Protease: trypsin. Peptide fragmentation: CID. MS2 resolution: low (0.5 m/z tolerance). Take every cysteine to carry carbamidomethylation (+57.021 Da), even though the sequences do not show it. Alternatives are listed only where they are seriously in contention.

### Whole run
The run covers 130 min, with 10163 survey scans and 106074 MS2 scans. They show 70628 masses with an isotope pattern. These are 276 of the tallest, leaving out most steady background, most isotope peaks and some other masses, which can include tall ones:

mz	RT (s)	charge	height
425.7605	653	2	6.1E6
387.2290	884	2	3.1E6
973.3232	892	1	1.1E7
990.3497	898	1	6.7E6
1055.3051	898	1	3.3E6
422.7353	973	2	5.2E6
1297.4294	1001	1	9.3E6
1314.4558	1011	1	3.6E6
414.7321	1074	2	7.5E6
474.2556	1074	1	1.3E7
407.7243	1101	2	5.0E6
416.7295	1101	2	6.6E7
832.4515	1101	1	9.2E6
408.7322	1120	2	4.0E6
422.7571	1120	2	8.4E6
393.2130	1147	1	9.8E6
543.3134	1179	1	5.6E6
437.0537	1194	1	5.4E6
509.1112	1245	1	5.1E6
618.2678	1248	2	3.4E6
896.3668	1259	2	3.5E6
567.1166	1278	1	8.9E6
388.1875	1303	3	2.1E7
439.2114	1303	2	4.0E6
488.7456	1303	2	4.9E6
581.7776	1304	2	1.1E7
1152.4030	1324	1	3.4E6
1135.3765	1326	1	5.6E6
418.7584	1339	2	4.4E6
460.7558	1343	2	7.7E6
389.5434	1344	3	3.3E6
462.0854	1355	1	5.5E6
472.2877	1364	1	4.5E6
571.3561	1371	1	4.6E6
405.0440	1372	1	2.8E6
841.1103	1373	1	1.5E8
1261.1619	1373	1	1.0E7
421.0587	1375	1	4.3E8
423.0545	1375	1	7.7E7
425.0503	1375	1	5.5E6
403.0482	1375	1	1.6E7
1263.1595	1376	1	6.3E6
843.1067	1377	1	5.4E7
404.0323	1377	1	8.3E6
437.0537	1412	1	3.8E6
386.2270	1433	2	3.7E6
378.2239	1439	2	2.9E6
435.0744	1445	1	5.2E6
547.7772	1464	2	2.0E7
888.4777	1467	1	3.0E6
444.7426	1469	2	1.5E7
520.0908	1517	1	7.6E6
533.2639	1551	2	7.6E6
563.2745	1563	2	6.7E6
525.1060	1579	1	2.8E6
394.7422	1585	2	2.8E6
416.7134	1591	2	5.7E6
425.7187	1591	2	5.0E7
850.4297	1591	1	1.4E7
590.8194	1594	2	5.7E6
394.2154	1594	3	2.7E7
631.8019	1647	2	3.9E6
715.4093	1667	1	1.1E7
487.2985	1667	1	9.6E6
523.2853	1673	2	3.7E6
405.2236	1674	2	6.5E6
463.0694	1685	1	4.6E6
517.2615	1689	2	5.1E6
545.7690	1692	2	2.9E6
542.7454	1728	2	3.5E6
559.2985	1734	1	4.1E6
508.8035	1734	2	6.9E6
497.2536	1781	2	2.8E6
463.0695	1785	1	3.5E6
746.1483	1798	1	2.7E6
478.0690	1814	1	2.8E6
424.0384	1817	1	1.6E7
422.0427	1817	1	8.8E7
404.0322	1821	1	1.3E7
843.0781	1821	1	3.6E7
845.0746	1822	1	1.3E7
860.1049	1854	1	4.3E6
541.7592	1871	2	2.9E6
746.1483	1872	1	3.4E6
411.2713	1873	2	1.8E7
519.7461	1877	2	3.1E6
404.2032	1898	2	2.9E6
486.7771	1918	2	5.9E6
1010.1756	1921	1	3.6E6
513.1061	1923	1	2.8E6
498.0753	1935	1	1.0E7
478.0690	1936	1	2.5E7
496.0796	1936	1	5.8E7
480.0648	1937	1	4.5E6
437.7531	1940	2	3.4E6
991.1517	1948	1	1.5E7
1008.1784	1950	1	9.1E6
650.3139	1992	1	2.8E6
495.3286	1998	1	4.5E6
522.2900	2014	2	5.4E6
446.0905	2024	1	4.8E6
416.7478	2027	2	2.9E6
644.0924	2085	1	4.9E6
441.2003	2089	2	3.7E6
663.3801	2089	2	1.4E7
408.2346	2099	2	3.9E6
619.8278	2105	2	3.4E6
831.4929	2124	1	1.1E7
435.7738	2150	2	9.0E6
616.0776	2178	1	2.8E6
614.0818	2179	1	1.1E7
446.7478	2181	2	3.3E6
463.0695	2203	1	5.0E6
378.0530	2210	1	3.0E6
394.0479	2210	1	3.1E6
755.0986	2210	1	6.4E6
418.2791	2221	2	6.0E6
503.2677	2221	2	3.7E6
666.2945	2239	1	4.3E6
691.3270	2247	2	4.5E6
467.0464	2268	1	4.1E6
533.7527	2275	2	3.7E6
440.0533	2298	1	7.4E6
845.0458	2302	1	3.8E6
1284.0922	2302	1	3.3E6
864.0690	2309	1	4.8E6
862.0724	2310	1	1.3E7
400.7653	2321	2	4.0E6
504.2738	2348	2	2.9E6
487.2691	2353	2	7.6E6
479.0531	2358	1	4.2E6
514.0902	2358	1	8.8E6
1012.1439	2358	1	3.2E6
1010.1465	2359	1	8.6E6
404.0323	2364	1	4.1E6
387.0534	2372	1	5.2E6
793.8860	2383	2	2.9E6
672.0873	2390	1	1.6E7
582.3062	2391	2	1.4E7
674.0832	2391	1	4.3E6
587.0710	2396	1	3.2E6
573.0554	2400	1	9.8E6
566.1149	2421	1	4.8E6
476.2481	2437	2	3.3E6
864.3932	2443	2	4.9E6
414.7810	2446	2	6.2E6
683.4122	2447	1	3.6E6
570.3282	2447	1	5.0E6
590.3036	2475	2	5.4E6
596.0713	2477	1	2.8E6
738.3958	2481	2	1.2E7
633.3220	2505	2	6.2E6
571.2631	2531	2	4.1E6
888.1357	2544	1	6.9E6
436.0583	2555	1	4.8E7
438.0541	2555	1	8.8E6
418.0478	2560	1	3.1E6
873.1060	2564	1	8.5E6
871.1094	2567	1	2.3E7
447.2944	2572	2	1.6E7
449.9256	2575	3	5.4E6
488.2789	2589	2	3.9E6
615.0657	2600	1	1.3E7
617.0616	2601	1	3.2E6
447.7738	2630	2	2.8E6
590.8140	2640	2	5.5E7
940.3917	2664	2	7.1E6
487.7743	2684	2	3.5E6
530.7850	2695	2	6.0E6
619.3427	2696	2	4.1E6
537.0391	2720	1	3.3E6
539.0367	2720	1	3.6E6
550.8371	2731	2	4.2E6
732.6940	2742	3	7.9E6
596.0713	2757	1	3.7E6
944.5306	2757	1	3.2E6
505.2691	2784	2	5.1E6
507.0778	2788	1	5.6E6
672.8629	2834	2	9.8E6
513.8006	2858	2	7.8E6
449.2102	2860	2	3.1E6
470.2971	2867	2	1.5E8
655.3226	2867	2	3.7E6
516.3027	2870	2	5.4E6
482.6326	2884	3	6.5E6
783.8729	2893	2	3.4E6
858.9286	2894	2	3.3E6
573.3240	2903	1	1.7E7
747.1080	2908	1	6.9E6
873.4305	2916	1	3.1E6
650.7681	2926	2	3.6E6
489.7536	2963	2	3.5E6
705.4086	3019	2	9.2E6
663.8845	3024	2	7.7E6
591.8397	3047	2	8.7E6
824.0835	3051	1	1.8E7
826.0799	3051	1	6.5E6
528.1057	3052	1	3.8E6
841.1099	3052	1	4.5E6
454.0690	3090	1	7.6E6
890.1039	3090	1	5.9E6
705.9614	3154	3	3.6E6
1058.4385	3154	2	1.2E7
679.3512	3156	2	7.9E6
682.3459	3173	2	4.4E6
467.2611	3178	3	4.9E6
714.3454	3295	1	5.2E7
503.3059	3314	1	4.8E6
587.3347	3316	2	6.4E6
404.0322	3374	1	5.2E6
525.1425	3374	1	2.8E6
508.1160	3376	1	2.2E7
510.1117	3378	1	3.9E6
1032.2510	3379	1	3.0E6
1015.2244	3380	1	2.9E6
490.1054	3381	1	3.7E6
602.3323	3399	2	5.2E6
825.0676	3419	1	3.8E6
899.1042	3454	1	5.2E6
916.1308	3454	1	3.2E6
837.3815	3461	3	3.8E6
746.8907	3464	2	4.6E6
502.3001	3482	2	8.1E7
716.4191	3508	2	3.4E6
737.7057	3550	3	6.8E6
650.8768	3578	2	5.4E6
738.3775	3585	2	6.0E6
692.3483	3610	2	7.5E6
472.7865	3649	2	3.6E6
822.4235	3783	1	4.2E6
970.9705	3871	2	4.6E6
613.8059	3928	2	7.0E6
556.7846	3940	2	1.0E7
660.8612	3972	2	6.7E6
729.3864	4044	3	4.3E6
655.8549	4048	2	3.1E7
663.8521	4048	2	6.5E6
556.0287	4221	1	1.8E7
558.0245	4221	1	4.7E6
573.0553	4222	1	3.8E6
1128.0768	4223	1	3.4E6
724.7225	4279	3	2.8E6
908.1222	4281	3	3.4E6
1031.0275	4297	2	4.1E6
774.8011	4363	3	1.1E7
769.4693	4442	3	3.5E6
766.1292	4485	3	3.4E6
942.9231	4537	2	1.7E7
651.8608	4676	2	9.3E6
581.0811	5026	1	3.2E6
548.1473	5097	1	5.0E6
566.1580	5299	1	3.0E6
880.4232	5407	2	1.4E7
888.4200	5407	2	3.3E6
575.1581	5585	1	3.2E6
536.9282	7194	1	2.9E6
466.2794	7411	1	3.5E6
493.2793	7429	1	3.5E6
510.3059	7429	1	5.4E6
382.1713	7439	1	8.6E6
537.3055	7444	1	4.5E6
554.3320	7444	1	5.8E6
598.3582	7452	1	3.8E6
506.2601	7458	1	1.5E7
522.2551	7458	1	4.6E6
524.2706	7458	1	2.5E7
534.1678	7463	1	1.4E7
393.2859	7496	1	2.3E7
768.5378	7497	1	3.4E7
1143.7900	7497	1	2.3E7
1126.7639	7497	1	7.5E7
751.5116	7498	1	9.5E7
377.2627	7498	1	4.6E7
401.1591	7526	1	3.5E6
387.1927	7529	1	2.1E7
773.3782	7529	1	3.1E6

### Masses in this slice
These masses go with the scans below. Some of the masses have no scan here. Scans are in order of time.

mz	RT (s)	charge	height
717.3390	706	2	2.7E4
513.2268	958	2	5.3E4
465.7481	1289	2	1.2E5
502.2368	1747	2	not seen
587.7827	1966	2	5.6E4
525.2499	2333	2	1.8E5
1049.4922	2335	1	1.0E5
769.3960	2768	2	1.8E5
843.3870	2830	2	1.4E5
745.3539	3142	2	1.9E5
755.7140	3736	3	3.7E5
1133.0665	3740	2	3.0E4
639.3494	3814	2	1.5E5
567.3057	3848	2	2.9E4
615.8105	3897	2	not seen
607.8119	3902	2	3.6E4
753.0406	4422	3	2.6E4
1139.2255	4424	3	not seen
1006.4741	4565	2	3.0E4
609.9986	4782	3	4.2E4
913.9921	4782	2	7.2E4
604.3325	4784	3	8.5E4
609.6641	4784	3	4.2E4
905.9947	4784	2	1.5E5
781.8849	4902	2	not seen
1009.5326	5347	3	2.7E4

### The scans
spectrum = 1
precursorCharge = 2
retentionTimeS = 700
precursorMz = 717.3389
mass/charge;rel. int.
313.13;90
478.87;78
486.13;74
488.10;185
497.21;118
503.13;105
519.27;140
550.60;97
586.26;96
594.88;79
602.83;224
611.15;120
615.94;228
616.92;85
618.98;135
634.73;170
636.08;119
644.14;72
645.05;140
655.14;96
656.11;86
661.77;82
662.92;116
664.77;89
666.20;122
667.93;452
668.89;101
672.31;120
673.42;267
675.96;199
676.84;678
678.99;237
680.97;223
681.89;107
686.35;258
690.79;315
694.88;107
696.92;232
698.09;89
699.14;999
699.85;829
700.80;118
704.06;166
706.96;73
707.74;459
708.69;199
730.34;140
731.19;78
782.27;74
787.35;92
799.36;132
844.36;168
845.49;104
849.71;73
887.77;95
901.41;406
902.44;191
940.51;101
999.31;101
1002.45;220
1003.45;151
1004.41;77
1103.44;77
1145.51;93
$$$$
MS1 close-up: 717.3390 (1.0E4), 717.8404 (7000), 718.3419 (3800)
Best hit: AGTTTTGGGGGGAAQGGR
How sure: 99%
Assignments: y5 = 488.10, y8 +GGA = 673.42, y9 +G = 730.34, y10 +G = 787.35, y11 +G = 844.36, y12 +G = 901.41, y13 +T = 1002.45, y14 +T = 1103.44, y15++ +T = 602.83, b15 = 1145.51, b4-H2O = 313.13, b9-H2O = 686.35, y9 isotope = 731.19, y11 isotope = 845.49, y12 isotope = 902.44, y13 isotope = 1003.45

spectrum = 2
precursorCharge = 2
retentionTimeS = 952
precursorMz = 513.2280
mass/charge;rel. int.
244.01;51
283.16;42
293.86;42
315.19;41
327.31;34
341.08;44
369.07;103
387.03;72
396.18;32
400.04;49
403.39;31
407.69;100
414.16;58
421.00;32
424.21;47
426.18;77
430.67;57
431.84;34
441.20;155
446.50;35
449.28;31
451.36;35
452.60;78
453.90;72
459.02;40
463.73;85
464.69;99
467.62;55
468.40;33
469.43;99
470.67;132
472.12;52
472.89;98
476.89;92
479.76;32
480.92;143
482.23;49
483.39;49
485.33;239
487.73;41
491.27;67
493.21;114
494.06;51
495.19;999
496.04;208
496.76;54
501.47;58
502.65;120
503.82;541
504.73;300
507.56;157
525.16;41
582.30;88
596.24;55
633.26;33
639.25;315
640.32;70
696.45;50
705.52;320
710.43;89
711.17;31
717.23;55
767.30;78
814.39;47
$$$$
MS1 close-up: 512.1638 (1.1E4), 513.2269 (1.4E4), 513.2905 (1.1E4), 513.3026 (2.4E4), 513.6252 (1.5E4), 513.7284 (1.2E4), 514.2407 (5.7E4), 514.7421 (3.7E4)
Best hit: SGGGGAGGACFK
How sure: 99%
Assignments: y4 = 525.16, y5 +G = 582.30, y6 +G = 639.25, y7 +A = 710.43, y8 +G = 767.30, y10++ +GG = 441.20, b6 = 387.03, b6-H2O = 369.07, b7-H2O = 426.18, prec-H2O++ = 503.82, y6 isotope = 640.32

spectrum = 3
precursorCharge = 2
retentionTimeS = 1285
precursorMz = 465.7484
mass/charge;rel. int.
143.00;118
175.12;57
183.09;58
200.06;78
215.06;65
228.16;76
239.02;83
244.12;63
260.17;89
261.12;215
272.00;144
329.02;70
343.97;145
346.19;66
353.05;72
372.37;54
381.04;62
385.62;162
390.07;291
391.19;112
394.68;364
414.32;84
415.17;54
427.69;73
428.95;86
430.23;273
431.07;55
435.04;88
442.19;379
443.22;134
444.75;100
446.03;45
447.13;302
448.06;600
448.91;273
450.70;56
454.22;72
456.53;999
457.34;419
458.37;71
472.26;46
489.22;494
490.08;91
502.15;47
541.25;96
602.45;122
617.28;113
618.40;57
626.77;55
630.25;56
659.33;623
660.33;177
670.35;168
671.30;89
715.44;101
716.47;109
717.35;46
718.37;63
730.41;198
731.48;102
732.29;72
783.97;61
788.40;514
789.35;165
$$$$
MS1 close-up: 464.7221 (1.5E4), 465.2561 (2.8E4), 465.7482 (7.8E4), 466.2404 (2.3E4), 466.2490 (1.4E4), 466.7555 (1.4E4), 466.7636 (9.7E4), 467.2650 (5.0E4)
Best hit: AAEGLVEGGK
How sure: 99%
Assignments: y3 +GGK = 261.12, y4 +E = 390.07, y5 +V = 489.22, y6 +L = 602.45, y7 +G = 659.33, y8 +E = 788.40, y8++ = 394.68, y9++ +A = 430.23, b2 +AA = 143.00, b3 +E = 272.00, b4 +G = 329.02, b5 +L = 442.19, b6 +V = 541.25, b7 +E = 670.35, y5-NH3 = 472.26, prec-H2O++ = 456.53, b5 isotope = 443.22, y5 isotope = 490.08, y7 isotope = 660.33, b7 isotope = 671.30, y8 isotope = 789.35

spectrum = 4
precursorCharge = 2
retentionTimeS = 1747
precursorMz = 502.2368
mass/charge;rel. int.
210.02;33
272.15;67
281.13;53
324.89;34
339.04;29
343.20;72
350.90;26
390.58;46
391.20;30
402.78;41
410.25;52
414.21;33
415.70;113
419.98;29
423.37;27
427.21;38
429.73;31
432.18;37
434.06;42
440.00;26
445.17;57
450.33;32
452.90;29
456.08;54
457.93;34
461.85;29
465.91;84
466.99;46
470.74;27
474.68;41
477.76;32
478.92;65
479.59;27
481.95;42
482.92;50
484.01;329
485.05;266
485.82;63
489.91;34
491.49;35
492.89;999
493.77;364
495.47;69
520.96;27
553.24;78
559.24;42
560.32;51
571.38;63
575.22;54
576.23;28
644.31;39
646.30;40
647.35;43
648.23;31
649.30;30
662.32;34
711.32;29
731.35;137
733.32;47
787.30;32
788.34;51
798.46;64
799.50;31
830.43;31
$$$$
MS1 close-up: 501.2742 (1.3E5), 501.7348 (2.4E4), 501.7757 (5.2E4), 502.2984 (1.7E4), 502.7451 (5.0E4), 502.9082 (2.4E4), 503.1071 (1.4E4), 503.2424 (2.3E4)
Best hit: FGSSASFGSR selected as M+1
How sure: 35%
Assignments: y4 = 465.91, y5 +S = 553.24, y7 +SA = 711.32, b5-H2O = 432.18, prec-H2O++ = 492.89

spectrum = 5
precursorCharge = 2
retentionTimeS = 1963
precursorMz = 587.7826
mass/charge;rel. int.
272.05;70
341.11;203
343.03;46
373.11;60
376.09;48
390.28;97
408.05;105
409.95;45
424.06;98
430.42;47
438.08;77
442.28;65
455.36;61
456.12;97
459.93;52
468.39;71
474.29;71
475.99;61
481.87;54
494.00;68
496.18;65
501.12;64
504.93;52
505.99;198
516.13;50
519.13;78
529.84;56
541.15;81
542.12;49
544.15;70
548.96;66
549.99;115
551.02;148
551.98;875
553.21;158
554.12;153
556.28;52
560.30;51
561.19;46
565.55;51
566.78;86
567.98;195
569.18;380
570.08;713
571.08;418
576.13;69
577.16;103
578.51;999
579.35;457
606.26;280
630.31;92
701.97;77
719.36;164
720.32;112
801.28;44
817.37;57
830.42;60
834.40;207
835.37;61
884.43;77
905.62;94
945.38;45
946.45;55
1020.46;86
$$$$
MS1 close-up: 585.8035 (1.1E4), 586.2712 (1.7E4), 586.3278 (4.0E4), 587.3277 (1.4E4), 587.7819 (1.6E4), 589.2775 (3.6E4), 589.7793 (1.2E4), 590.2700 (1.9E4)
Best hit: GPDADISEVSGK
How sure: 99%
Assignments: y4 = 390.28, y5 +E = 519.13, y6 +S = 606.26, y7 +I = 719.36, y8 +D = 834.40, y9 +A = 905.62, y10 +D = 1020.46, b4 = 341.11, b5 +D = 456.12, b6 +I = 569.18, b9 +SEV = 884.43, y4-NH3 = 373.11, y8-NH3 = 817.37, b5-H2O = 438.08, prec-H2O++ = 578.51, y8 isotope = 835.37

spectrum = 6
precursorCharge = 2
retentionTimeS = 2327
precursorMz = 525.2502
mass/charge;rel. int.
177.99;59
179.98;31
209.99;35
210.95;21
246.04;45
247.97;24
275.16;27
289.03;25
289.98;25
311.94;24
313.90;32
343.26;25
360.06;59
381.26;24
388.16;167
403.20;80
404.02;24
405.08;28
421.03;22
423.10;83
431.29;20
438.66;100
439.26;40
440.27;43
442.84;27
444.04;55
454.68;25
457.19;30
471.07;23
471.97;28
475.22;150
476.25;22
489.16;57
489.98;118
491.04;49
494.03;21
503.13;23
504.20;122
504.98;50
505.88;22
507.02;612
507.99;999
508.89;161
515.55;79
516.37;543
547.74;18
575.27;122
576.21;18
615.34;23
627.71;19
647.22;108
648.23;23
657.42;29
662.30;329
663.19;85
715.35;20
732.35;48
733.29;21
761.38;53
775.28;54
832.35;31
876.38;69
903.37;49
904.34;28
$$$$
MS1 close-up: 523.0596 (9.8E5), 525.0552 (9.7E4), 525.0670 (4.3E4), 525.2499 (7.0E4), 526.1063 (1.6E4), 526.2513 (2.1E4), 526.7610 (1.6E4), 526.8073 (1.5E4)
Best hit: [+42.0106]-MDVSATGAGAK
How sure: 99%
Assignments: y3 +GAK = 275.16, y5 +GA = 403.20, y6 +T = 504.20, y7 +A = 575.27, y8 +S = 662.30, y9 +V = 761.38, y10 +D = 876.38, y10++ = 438.66, b2 +[+42.0106]-MD = 289.03, b3 +V = 388.16, b4 +S = 475.22, b6 +AT = 647.22, b8 +GA = 775.28, b9 +G = 832.35, b10 +A = 903.37, b4-H2O = 457.19, a3 = 360.06, prec-H2O++ = 516.37, y5 isotope = 404.02, b4 isotope = 476.25, y7 isotope = 576.21, b6 isotope = 648.23, y8 isotope = 663.19, b10 isotope = 904.34

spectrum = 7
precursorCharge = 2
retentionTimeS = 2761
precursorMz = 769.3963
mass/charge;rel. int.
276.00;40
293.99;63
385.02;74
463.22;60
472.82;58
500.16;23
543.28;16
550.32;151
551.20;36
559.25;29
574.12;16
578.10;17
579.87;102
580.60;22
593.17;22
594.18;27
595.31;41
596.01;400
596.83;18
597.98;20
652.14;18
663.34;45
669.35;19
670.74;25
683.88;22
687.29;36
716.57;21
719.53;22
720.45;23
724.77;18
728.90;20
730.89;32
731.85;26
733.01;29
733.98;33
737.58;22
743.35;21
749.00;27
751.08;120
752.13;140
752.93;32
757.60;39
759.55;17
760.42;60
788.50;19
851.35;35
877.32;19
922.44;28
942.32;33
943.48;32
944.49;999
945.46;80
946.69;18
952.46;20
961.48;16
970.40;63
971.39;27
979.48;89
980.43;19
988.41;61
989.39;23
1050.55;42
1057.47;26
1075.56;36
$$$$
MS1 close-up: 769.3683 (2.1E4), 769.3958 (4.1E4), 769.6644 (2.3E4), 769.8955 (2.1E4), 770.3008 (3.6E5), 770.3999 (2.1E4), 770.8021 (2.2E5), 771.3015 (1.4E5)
Best hit: ISSEAAGASTISPLPH
How sure: 99%
Assignments: y4 = 463.22, y5 +S = 550.32, y6 +I = 663.34, y8 +ST = 851.35, y9 +A = 922.44, y10 +G = 979.48, y11 +A = 1050.55, b6 = 559.25, b8 +GA = 687.29, b11 +STI = 988.41, b12 +S = 1075.56, y10-H2O = 961.48, b11-H2O = 970.40, b12-H2O = 1057.47, y5 isotope = 551.20, b11-H2O isotope = 971.39, y10 isotope = 980.43, b11 isotope = 989.39

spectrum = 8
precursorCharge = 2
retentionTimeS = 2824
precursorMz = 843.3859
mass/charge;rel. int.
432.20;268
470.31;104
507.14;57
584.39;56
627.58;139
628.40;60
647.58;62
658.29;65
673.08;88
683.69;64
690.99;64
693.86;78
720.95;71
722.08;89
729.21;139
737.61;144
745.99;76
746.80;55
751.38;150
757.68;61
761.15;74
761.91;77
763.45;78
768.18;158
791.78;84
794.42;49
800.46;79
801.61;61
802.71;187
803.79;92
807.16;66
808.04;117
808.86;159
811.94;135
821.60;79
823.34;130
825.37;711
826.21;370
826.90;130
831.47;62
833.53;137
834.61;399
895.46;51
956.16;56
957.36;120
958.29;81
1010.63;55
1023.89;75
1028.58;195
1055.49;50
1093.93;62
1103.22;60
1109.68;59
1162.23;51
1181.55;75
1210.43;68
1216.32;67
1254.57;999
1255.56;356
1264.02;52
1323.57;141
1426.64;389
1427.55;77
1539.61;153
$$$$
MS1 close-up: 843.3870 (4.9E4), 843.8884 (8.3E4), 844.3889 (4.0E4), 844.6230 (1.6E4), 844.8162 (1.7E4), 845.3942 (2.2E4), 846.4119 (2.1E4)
Best hit: CVGDPEADEENPILK
How sure: 99%
Assignments: y4 = 470.31, y5 +N = 584.39, y8 +DEE = 957.36, y9 +A = 1028.58, y11 +PE = 1254.57, y13 +GD = 1426.64, y14++ +V = 763.45, b4 = 432.20, b6 +PE = 658.29, b7 +A = 729.21, b11 = 1216.32, b14 +PIL = 1539.61, y7-NH3 = 825.37, y9-H2O = 1010.63, prec-H2O++ = 834.61, y7-NH3 isotope = 826.21, y8 isotope = 958.29, y11 isotope = 1255.56, y13 isotope = 1427.55

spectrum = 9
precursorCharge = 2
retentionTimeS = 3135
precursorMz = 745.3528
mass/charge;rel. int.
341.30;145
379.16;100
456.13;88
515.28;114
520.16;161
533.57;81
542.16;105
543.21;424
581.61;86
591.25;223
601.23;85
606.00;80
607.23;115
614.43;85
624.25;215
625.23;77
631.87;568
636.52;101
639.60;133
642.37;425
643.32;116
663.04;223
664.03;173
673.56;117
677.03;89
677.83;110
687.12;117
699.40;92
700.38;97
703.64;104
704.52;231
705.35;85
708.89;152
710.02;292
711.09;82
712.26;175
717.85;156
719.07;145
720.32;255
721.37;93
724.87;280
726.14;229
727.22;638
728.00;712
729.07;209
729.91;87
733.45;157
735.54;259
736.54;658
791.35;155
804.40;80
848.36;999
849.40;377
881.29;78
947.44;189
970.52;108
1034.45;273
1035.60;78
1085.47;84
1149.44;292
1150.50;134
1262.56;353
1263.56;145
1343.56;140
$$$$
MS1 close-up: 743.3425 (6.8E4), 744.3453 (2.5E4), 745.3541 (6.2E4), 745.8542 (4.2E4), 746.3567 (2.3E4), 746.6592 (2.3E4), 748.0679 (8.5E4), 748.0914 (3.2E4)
Best hit: NILDSVGAEADEEK
How sure: 99%
Assignments: y4 = 520.16, y5 +A = 591.25, y6 +E = 720.32, y7 +A = 791.35, y8 +G = 848.36, y9 +V = 947.44, y10 +S = 1034.45, y11 +D = 1149.44, y12 +L = 1262.56, y12++ = 631.87, b3 +NIL = 341.30, b4 +D = 456.13, b5 +S = 543.21, b6 +V = 642.37, b7 +G = 699.40, b10 +AEA = 970.52, b11 +D = 1085.47, b13 +EE = 1343.56, b6-H2O = 624.25, b9-H2O = 881.29, a5 = 515.28, a6 = 614.43, prec-H2O++ = 736.54, b6 isotope = 643.32, y6 isotope = 721.37, y8 isotope = 849.40, y10 isotope = 1035.60, y11 isotope = 1150.50, y12 isotope = 1263.56

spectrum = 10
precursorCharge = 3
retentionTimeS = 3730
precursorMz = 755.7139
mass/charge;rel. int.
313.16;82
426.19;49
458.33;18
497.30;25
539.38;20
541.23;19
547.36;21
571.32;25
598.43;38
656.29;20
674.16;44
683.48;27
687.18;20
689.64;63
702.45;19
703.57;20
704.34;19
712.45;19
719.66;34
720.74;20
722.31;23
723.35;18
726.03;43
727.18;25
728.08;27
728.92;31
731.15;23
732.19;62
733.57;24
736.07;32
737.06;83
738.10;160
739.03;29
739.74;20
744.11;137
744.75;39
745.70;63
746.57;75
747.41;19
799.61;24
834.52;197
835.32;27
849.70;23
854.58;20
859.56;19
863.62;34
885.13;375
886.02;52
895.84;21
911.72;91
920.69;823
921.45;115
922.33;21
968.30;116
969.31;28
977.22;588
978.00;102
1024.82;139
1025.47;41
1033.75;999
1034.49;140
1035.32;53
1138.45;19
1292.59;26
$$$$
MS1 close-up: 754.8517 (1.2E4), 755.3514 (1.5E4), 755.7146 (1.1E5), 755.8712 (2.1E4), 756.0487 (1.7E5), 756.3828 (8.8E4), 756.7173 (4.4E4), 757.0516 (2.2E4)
Best hit: AQLLATFNNYNDTFGHPITK
How sure: 99%
Assignments: y7 = 799.61, y11 = 1292.59, y14++ +FNN = 834.52, y15++ +T = 885.13, y16++ +A = 920.69, y17++ +L = 977.22, y18++ +L = 1033.75, b3 +AQL = 313.16, b4 +L = 426.19, b5 +A = 497.30, b6 +T = 598.43, y16-H2O++ or y16-NH3++ = 911.72, y17-H2O++ or y17-NH3++ = 968.30, y18-H2O++ or y18-NH3++ = 1024.82

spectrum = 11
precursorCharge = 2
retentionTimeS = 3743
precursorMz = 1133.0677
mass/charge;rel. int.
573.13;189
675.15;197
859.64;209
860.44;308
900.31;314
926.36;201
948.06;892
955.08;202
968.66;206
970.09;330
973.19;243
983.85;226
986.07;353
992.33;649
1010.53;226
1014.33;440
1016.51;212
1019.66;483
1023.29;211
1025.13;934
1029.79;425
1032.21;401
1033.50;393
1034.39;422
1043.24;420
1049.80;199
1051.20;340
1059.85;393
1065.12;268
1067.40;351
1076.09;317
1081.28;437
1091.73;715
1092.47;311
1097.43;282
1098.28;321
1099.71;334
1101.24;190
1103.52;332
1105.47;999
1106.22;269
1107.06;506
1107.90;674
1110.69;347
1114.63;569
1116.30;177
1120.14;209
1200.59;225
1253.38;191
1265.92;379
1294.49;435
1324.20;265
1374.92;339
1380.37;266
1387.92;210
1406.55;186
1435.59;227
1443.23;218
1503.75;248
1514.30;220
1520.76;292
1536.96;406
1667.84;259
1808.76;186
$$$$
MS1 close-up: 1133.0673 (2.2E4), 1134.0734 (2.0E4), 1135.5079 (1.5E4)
Best hit: AQLLATFNNYNDTFGHPITK
How sure: 90%
Assignments: y8 = 900.31, y12 = 1406.55, y13 +N = 1520.76, y14 +F = 1667.84, y18++ = 1033.50, y19++ +Q = 1097.43, b8 = 859.64, y13-NH3 = 1503.75

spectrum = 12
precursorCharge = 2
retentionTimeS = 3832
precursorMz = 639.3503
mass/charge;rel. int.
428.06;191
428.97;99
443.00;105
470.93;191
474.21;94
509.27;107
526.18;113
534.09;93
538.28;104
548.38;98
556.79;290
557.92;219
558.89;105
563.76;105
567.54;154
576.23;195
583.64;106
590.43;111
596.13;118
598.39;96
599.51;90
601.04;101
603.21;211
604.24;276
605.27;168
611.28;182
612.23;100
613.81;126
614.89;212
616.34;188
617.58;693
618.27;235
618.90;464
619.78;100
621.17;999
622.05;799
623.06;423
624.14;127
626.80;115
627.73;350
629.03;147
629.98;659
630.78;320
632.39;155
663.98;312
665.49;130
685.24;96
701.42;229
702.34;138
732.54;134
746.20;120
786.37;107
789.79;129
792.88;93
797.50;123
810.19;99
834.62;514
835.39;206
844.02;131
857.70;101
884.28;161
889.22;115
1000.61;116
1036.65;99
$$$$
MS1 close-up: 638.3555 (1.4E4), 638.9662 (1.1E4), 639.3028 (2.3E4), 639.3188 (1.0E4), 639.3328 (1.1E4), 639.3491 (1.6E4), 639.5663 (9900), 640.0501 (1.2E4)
Best hit: unassigned

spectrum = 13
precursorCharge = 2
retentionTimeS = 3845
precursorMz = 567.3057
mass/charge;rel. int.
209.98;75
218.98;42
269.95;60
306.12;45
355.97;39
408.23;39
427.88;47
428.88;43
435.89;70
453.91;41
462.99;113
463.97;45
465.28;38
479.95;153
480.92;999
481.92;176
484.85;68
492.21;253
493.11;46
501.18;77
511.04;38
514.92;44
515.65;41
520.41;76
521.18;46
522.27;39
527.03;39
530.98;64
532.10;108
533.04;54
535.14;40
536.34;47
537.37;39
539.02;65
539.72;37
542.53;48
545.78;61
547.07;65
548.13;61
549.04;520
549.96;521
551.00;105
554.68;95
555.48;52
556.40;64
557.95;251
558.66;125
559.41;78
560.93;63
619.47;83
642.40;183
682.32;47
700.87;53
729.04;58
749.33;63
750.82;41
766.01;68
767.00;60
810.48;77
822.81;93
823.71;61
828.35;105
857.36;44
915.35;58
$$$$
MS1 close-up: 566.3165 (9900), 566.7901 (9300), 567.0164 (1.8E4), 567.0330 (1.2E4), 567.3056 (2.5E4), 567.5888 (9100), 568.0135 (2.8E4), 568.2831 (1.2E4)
Best hit: TALVDAASVSSL
How sure: 55%
Assignments: y2 +SL = 218.98, y3 +S = 306.12, y5 +SV = 492.21, y8 +DAA = 749.33, b7 = 642.40, b9 +SV = 828.35, b10 +S = 915.35, b9-H2O = 810.48, y5 isotope = 493.11

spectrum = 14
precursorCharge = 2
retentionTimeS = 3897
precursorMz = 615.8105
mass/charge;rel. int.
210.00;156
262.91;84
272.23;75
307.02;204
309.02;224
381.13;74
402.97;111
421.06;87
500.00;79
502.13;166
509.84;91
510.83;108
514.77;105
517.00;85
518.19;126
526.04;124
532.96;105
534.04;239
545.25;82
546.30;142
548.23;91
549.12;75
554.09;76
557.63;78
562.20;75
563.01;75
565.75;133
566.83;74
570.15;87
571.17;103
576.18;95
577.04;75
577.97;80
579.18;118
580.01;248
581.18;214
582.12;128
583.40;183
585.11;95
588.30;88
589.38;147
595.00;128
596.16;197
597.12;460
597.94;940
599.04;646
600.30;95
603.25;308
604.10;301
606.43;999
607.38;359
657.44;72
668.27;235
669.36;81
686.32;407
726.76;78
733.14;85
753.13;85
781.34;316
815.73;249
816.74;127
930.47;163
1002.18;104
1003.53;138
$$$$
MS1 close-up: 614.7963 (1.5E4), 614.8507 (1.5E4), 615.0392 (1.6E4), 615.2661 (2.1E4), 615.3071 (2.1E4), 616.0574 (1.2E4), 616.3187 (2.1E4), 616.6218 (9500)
Best hit: FDSVLSSIM[+15.9949]SK selected as M+1
How sure: 45%
Assignments: y3 +M[+15.9949]SK = 381.13, y6 +SSI = 668.27, y7 +L = 781.34, b2 +FD = 262.91, b5 +SVL = 562.20, a4 = 421.06, prec-H2O++ = 606.43, y6 isotope = 669.36

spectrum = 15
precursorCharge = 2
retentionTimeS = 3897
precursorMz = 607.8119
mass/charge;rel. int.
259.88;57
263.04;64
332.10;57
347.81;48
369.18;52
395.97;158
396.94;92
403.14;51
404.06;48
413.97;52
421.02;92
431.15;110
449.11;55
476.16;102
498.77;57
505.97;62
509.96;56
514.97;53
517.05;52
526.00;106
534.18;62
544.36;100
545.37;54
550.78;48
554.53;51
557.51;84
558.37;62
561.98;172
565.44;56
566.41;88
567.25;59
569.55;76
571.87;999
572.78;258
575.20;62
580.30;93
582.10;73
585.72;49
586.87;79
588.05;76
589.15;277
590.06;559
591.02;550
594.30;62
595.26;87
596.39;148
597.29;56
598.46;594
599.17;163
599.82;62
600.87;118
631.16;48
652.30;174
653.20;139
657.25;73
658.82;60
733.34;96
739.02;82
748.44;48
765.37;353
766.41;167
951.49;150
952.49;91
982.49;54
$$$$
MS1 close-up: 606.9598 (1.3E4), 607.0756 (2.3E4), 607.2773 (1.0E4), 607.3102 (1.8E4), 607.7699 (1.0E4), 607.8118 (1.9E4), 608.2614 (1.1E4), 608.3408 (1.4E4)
Best hit: FDSVLSSIMSK selected as M+1
How sure: 99%
Assignments: y6 = 652.30, y7 +L = 765.37, y9 +SV = 951.49, y9++ = 476.16, b2 +FD = 263.04, b4 +SV = 449.11, y7-NH3 = 748.44, b3-H2O = 332.10, b4-H2O = 431.15, b5-H2O = 544.36, b6-H2O = 631.16, prec-H2O++ = 598.46, y7 isotope = 766.41, y9 isotope = 952.49

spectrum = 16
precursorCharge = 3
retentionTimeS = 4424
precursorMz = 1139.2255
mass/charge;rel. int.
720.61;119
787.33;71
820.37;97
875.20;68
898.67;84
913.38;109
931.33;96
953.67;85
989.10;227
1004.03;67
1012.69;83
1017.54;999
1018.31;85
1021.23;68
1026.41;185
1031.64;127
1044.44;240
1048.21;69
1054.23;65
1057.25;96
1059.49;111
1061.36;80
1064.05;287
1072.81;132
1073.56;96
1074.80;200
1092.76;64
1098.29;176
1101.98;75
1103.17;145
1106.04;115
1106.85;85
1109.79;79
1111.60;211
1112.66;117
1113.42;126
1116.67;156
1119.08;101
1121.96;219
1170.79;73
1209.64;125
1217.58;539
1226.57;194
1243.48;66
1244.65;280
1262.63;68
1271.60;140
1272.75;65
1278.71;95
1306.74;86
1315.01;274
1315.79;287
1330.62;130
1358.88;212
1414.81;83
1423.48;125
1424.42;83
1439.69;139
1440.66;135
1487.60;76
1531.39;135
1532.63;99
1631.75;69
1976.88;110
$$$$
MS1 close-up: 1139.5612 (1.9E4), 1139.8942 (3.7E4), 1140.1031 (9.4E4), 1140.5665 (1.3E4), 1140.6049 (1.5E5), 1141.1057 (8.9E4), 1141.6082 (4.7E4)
Best hit: ILQSEESPNPSTDLEHAQPAPDPVLDEFLAR
How sure: 90%
Assignments: y9 = 1059.49, y11 +PD = 1271.60, y13 +PA = 1439.69, y13++ = 720.61, y15++ +AQ = 820.37, y22++ = 1209.64, y24++ +PN = 1315.01, y25++ +S = 1358.88, y26++ +E = 1423.48, y27++ +E = 1487.60, y28++ +S = 1531.39, y28+++ = 1021.23, b7 = 787.33, b18 = 1976.88, b18++ = 989.10, b20++ +PA = 1072.81, b21++ +P = 1121.96, y29+++ or b20-H2O++ = 1064.05, y11 isotope = 1272.75, y13 isotope = 1440.66

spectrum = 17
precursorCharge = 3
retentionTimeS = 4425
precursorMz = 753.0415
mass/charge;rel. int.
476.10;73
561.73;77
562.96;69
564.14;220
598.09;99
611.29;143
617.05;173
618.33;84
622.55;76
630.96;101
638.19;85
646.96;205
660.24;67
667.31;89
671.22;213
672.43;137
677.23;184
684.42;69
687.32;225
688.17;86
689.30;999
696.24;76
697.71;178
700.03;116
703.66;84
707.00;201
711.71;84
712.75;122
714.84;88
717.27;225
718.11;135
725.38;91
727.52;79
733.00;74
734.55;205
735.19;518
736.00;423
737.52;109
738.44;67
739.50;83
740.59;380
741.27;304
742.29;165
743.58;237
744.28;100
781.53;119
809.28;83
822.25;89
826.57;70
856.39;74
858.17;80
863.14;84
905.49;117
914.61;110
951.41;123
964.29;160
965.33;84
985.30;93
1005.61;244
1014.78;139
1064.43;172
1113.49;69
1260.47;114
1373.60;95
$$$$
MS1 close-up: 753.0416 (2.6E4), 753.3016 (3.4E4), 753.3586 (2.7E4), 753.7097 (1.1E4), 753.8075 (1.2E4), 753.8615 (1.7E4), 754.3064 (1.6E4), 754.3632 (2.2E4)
Best hit: DITVEQGLEHVATWNSGMLR selected as M+1
How sure: 99%
Assignments: y4 = 476.10, y6 +NS = 677.23, y8 +TW = 964.29, y16++ = 914.61, y18++ +TV = 1014.78, b8 = 856.39, b10++ +EH = 561.73, b11++ +V = 611.29, b12++ +A = 646.96, b13++ +T = 697.71, y6-NH3 = 660.24, b14-H2O++ = 781.53, b9 or b18++ = 985.30, y8 isotope = 965.33

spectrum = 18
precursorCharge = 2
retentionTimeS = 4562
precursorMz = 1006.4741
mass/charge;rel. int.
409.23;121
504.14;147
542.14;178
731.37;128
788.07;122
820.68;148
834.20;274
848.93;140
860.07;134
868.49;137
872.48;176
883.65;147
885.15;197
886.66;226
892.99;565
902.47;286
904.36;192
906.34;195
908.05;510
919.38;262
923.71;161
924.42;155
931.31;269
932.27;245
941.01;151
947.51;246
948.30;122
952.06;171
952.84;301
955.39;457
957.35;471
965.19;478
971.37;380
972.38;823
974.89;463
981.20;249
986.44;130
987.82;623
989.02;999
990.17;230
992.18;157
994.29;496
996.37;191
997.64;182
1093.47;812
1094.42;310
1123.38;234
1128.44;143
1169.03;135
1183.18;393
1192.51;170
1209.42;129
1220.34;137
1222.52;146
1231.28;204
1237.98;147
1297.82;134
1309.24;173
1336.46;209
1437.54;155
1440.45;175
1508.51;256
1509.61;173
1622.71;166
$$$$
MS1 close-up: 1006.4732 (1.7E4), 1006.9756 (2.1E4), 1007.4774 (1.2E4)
Best hit: NLYIATNEPFYNYFDK
How sure: 99%
Assignments: y3 +FDK = 409.23, y7 = 996.37, y8 +P = 1093.47, y9 +E = 1222.52, y10 +N = 1336.46, y11 +T = 1437.54, y12 +A = 1508.51, y14++ +YI = 892.99, b4 = 504.14, b8 = 919.38, b12 = 1440.45, b8-NH3 = 902.47, prec-H2O++ = 997.64, y8 isotope = 1094.42, y12 isotope = 1509.61

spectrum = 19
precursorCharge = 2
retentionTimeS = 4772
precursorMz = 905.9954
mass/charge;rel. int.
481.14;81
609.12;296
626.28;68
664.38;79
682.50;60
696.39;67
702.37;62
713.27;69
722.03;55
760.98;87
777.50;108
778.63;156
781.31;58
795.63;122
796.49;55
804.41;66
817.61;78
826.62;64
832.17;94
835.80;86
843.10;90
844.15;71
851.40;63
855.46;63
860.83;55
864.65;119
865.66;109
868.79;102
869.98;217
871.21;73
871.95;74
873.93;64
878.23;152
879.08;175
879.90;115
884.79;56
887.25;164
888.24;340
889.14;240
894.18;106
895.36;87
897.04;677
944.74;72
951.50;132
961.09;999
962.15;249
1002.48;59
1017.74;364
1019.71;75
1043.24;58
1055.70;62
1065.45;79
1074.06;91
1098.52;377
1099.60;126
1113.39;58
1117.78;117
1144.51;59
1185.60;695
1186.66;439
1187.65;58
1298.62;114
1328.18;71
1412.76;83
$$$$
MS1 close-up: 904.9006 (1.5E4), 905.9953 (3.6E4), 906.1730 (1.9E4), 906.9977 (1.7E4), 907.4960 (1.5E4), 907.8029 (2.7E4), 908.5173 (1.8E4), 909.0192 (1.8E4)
Best hit: QQAANISPEVIQMLLR
How sure: 90%
Assignments: y9 = 1098.52, y10 +S = 1185.60, y11 +I = 1298.62, y12 +N = 1412.76, b6 = 626.28, b7 +S = 713.27, y7-NH3 = 855.46, b6-NH3 = 609.12, b7-NH3 = 696.39, prec-H2O++ = 897.04, y9 isotope = 1099.60, y10 isotope = 1186.66

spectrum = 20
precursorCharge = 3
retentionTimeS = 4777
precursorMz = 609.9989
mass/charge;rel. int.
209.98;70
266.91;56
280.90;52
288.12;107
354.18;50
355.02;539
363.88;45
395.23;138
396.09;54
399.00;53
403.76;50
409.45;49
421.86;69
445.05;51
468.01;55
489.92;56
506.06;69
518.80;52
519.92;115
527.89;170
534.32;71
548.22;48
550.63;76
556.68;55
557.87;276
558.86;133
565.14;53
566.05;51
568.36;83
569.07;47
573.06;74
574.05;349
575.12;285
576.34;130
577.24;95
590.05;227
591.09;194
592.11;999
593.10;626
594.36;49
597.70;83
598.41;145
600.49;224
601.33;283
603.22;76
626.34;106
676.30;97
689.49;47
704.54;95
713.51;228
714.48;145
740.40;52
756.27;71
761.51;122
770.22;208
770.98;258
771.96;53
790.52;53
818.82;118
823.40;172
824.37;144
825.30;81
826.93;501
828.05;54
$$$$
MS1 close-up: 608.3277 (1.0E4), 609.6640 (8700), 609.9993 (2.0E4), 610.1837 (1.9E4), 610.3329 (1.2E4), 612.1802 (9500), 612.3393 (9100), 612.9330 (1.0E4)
Best hit: QQAANISPEVIQM[+15.9949]LLR selected as M+1
How sure: 99%
Assignments: y2 +LR = 288.12, y4 +M[+15.9949]L = 548.22, y5 +Q = 676.30, y6++ +I = 395.23, y9++ +PEV = 557.87, y10++ +S = 601.33, b6 = 626.34, b10++ = 519.92, b15++ = 826.93, b14-H2O++ = 761.51

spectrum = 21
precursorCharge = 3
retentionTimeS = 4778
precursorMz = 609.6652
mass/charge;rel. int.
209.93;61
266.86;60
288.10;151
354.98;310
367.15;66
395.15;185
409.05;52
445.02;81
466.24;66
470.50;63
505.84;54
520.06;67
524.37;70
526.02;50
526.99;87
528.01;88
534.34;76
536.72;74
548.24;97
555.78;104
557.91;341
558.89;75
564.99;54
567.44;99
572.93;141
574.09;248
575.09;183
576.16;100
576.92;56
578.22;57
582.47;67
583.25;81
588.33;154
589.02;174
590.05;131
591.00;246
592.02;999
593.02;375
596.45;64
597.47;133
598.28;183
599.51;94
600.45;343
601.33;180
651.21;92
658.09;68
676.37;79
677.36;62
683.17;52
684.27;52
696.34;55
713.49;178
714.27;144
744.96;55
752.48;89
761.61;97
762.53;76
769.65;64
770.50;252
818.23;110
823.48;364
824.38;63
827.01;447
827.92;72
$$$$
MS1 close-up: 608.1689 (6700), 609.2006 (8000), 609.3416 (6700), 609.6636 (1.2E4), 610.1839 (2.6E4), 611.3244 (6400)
Best hit: QQAANISPEVIQM[+15.9949]LLR
How sure: 99%
Assignments: y2 +LR = 288.10, y4 +M[+15.9949]L = 548.24, y5 +Q = 676.37, y7++ +VI = 445.02, y9++ +PE = 557.91, y11++ +IS = 658.09, b7 = 713.49, b14++ = 770.50, b15++ +L = 827.01, b7-NH3 = 696.34, b11-H2O++ = 567.44, b14-H2O++ = 761.61

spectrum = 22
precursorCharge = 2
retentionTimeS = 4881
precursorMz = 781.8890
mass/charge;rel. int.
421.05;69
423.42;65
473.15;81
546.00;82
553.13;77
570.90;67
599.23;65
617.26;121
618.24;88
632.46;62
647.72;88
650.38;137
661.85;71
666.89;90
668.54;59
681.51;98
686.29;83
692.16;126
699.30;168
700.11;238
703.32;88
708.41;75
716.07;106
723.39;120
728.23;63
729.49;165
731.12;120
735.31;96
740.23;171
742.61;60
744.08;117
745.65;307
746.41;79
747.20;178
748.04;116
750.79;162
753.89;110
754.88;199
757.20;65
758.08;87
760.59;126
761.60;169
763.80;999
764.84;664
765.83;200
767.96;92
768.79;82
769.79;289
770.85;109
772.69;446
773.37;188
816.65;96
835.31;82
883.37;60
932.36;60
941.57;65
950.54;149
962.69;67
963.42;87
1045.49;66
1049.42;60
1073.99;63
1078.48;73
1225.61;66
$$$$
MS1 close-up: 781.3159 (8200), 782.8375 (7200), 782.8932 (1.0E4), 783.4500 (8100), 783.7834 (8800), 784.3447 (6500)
Best hit: YSSFDFLTEIVNK
How sure: 80%
Assignments: y4 = 473.15, y6 +TE = 703.32, y7 +L = 816.65, y8 +F = 963.42, y9 +D = 1078.48, y10 +F = 1225.61, b6 = 747.20, y6-NH3 = 686.29, prec-H2O++ = 772.69

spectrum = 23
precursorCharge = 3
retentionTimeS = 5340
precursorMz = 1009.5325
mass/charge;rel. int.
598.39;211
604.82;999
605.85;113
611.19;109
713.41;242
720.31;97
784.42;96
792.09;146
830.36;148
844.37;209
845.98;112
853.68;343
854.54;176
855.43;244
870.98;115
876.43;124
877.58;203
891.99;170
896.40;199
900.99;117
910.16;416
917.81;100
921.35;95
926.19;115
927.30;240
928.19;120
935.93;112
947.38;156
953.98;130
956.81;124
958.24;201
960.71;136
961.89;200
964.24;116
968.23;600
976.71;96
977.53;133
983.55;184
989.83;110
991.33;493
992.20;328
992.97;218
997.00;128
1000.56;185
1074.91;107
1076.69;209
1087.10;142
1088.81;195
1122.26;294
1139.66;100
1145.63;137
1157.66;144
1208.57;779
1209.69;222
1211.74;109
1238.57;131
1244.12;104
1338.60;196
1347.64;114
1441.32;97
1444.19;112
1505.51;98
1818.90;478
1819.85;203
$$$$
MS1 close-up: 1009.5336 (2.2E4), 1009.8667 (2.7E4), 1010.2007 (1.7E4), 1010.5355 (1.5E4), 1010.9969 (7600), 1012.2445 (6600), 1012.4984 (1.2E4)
Best hit: FGQSPVFIASTLVEDGGLPQGAAADPAGLIK
How sure: 90%
Assignments: y6 = 598.39, y7 +D = 713.41, y8 +A = 784.42, y9 +A = 855.43, y11 +GA = 983.55, y13 +PQ = 1208.57, y13++ = 604.82, y21++ = 997.00, b8 = 876.43, b9 +A = 947.38, b17++ = 853.68, b18 +L = 1818.90, b18++ = 910.16, b23++ = 1122.26, b24++ +A = 1157.66, b17-H2O++ = 844.37, b18-H2O++ = 900.99, b13 or y28++ = 1347.64, y13 isotope = 1209.69, b18 isotope = 1819.85

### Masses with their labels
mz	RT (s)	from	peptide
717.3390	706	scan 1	AGTTTTGGGGGGAAQGGR
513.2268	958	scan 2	SGGGGAGGACFK
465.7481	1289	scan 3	AAEGLVEGGK
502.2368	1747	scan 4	FGSSASFGSR selected as M+1 (only a guess)
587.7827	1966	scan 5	GPDADISEVSGK
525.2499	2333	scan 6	[+42.0106]-MDVSATGAGAK
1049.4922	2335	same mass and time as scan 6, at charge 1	[+42.0106]-MDVSATGAGAK
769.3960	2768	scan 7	ISSEAAGASTISPLPH
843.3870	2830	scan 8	CVGDPEADEENPILK
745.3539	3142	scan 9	NILDSVGAEADEEK
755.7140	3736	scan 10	AQLLATFNNYNDTFGHPITK
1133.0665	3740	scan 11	AQLLATFNNYNDTFGHPITK
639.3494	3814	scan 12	unlabelled
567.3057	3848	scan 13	TALVDAASVSSL (uncertain)
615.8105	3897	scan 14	FDSVLSSIM[+15.9949]SK selected as M+1 (only a guess)
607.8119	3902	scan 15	FDSVLSSIMSK selected as M+1
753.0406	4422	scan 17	DITVEQGLEHVATWNSGMLR selected as M+1
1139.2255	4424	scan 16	ILQSEESPNPSTDLEHAQPAPDPVLDEFLAR
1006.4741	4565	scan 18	NLYIATNEPFYNYFDK
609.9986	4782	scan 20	QQAANISPEVIQM[+15.9949]LLR selected as M+1
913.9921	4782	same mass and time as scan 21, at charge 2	QQAANISPEVIQM[+15.9949]LLR
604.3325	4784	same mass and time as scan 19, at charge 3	QQAANISPEVIQMLLR
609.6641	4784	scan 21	QQAANISPEVIQM[+15.9949]LLR
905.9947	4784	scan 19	QQAANISPEVIQMLLR
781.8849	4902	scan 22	YSSFDFLTEIVNK (uncertain)
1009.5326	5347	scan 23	FGQSPVFIASTLVEDGGLPQGAAADPAGLIK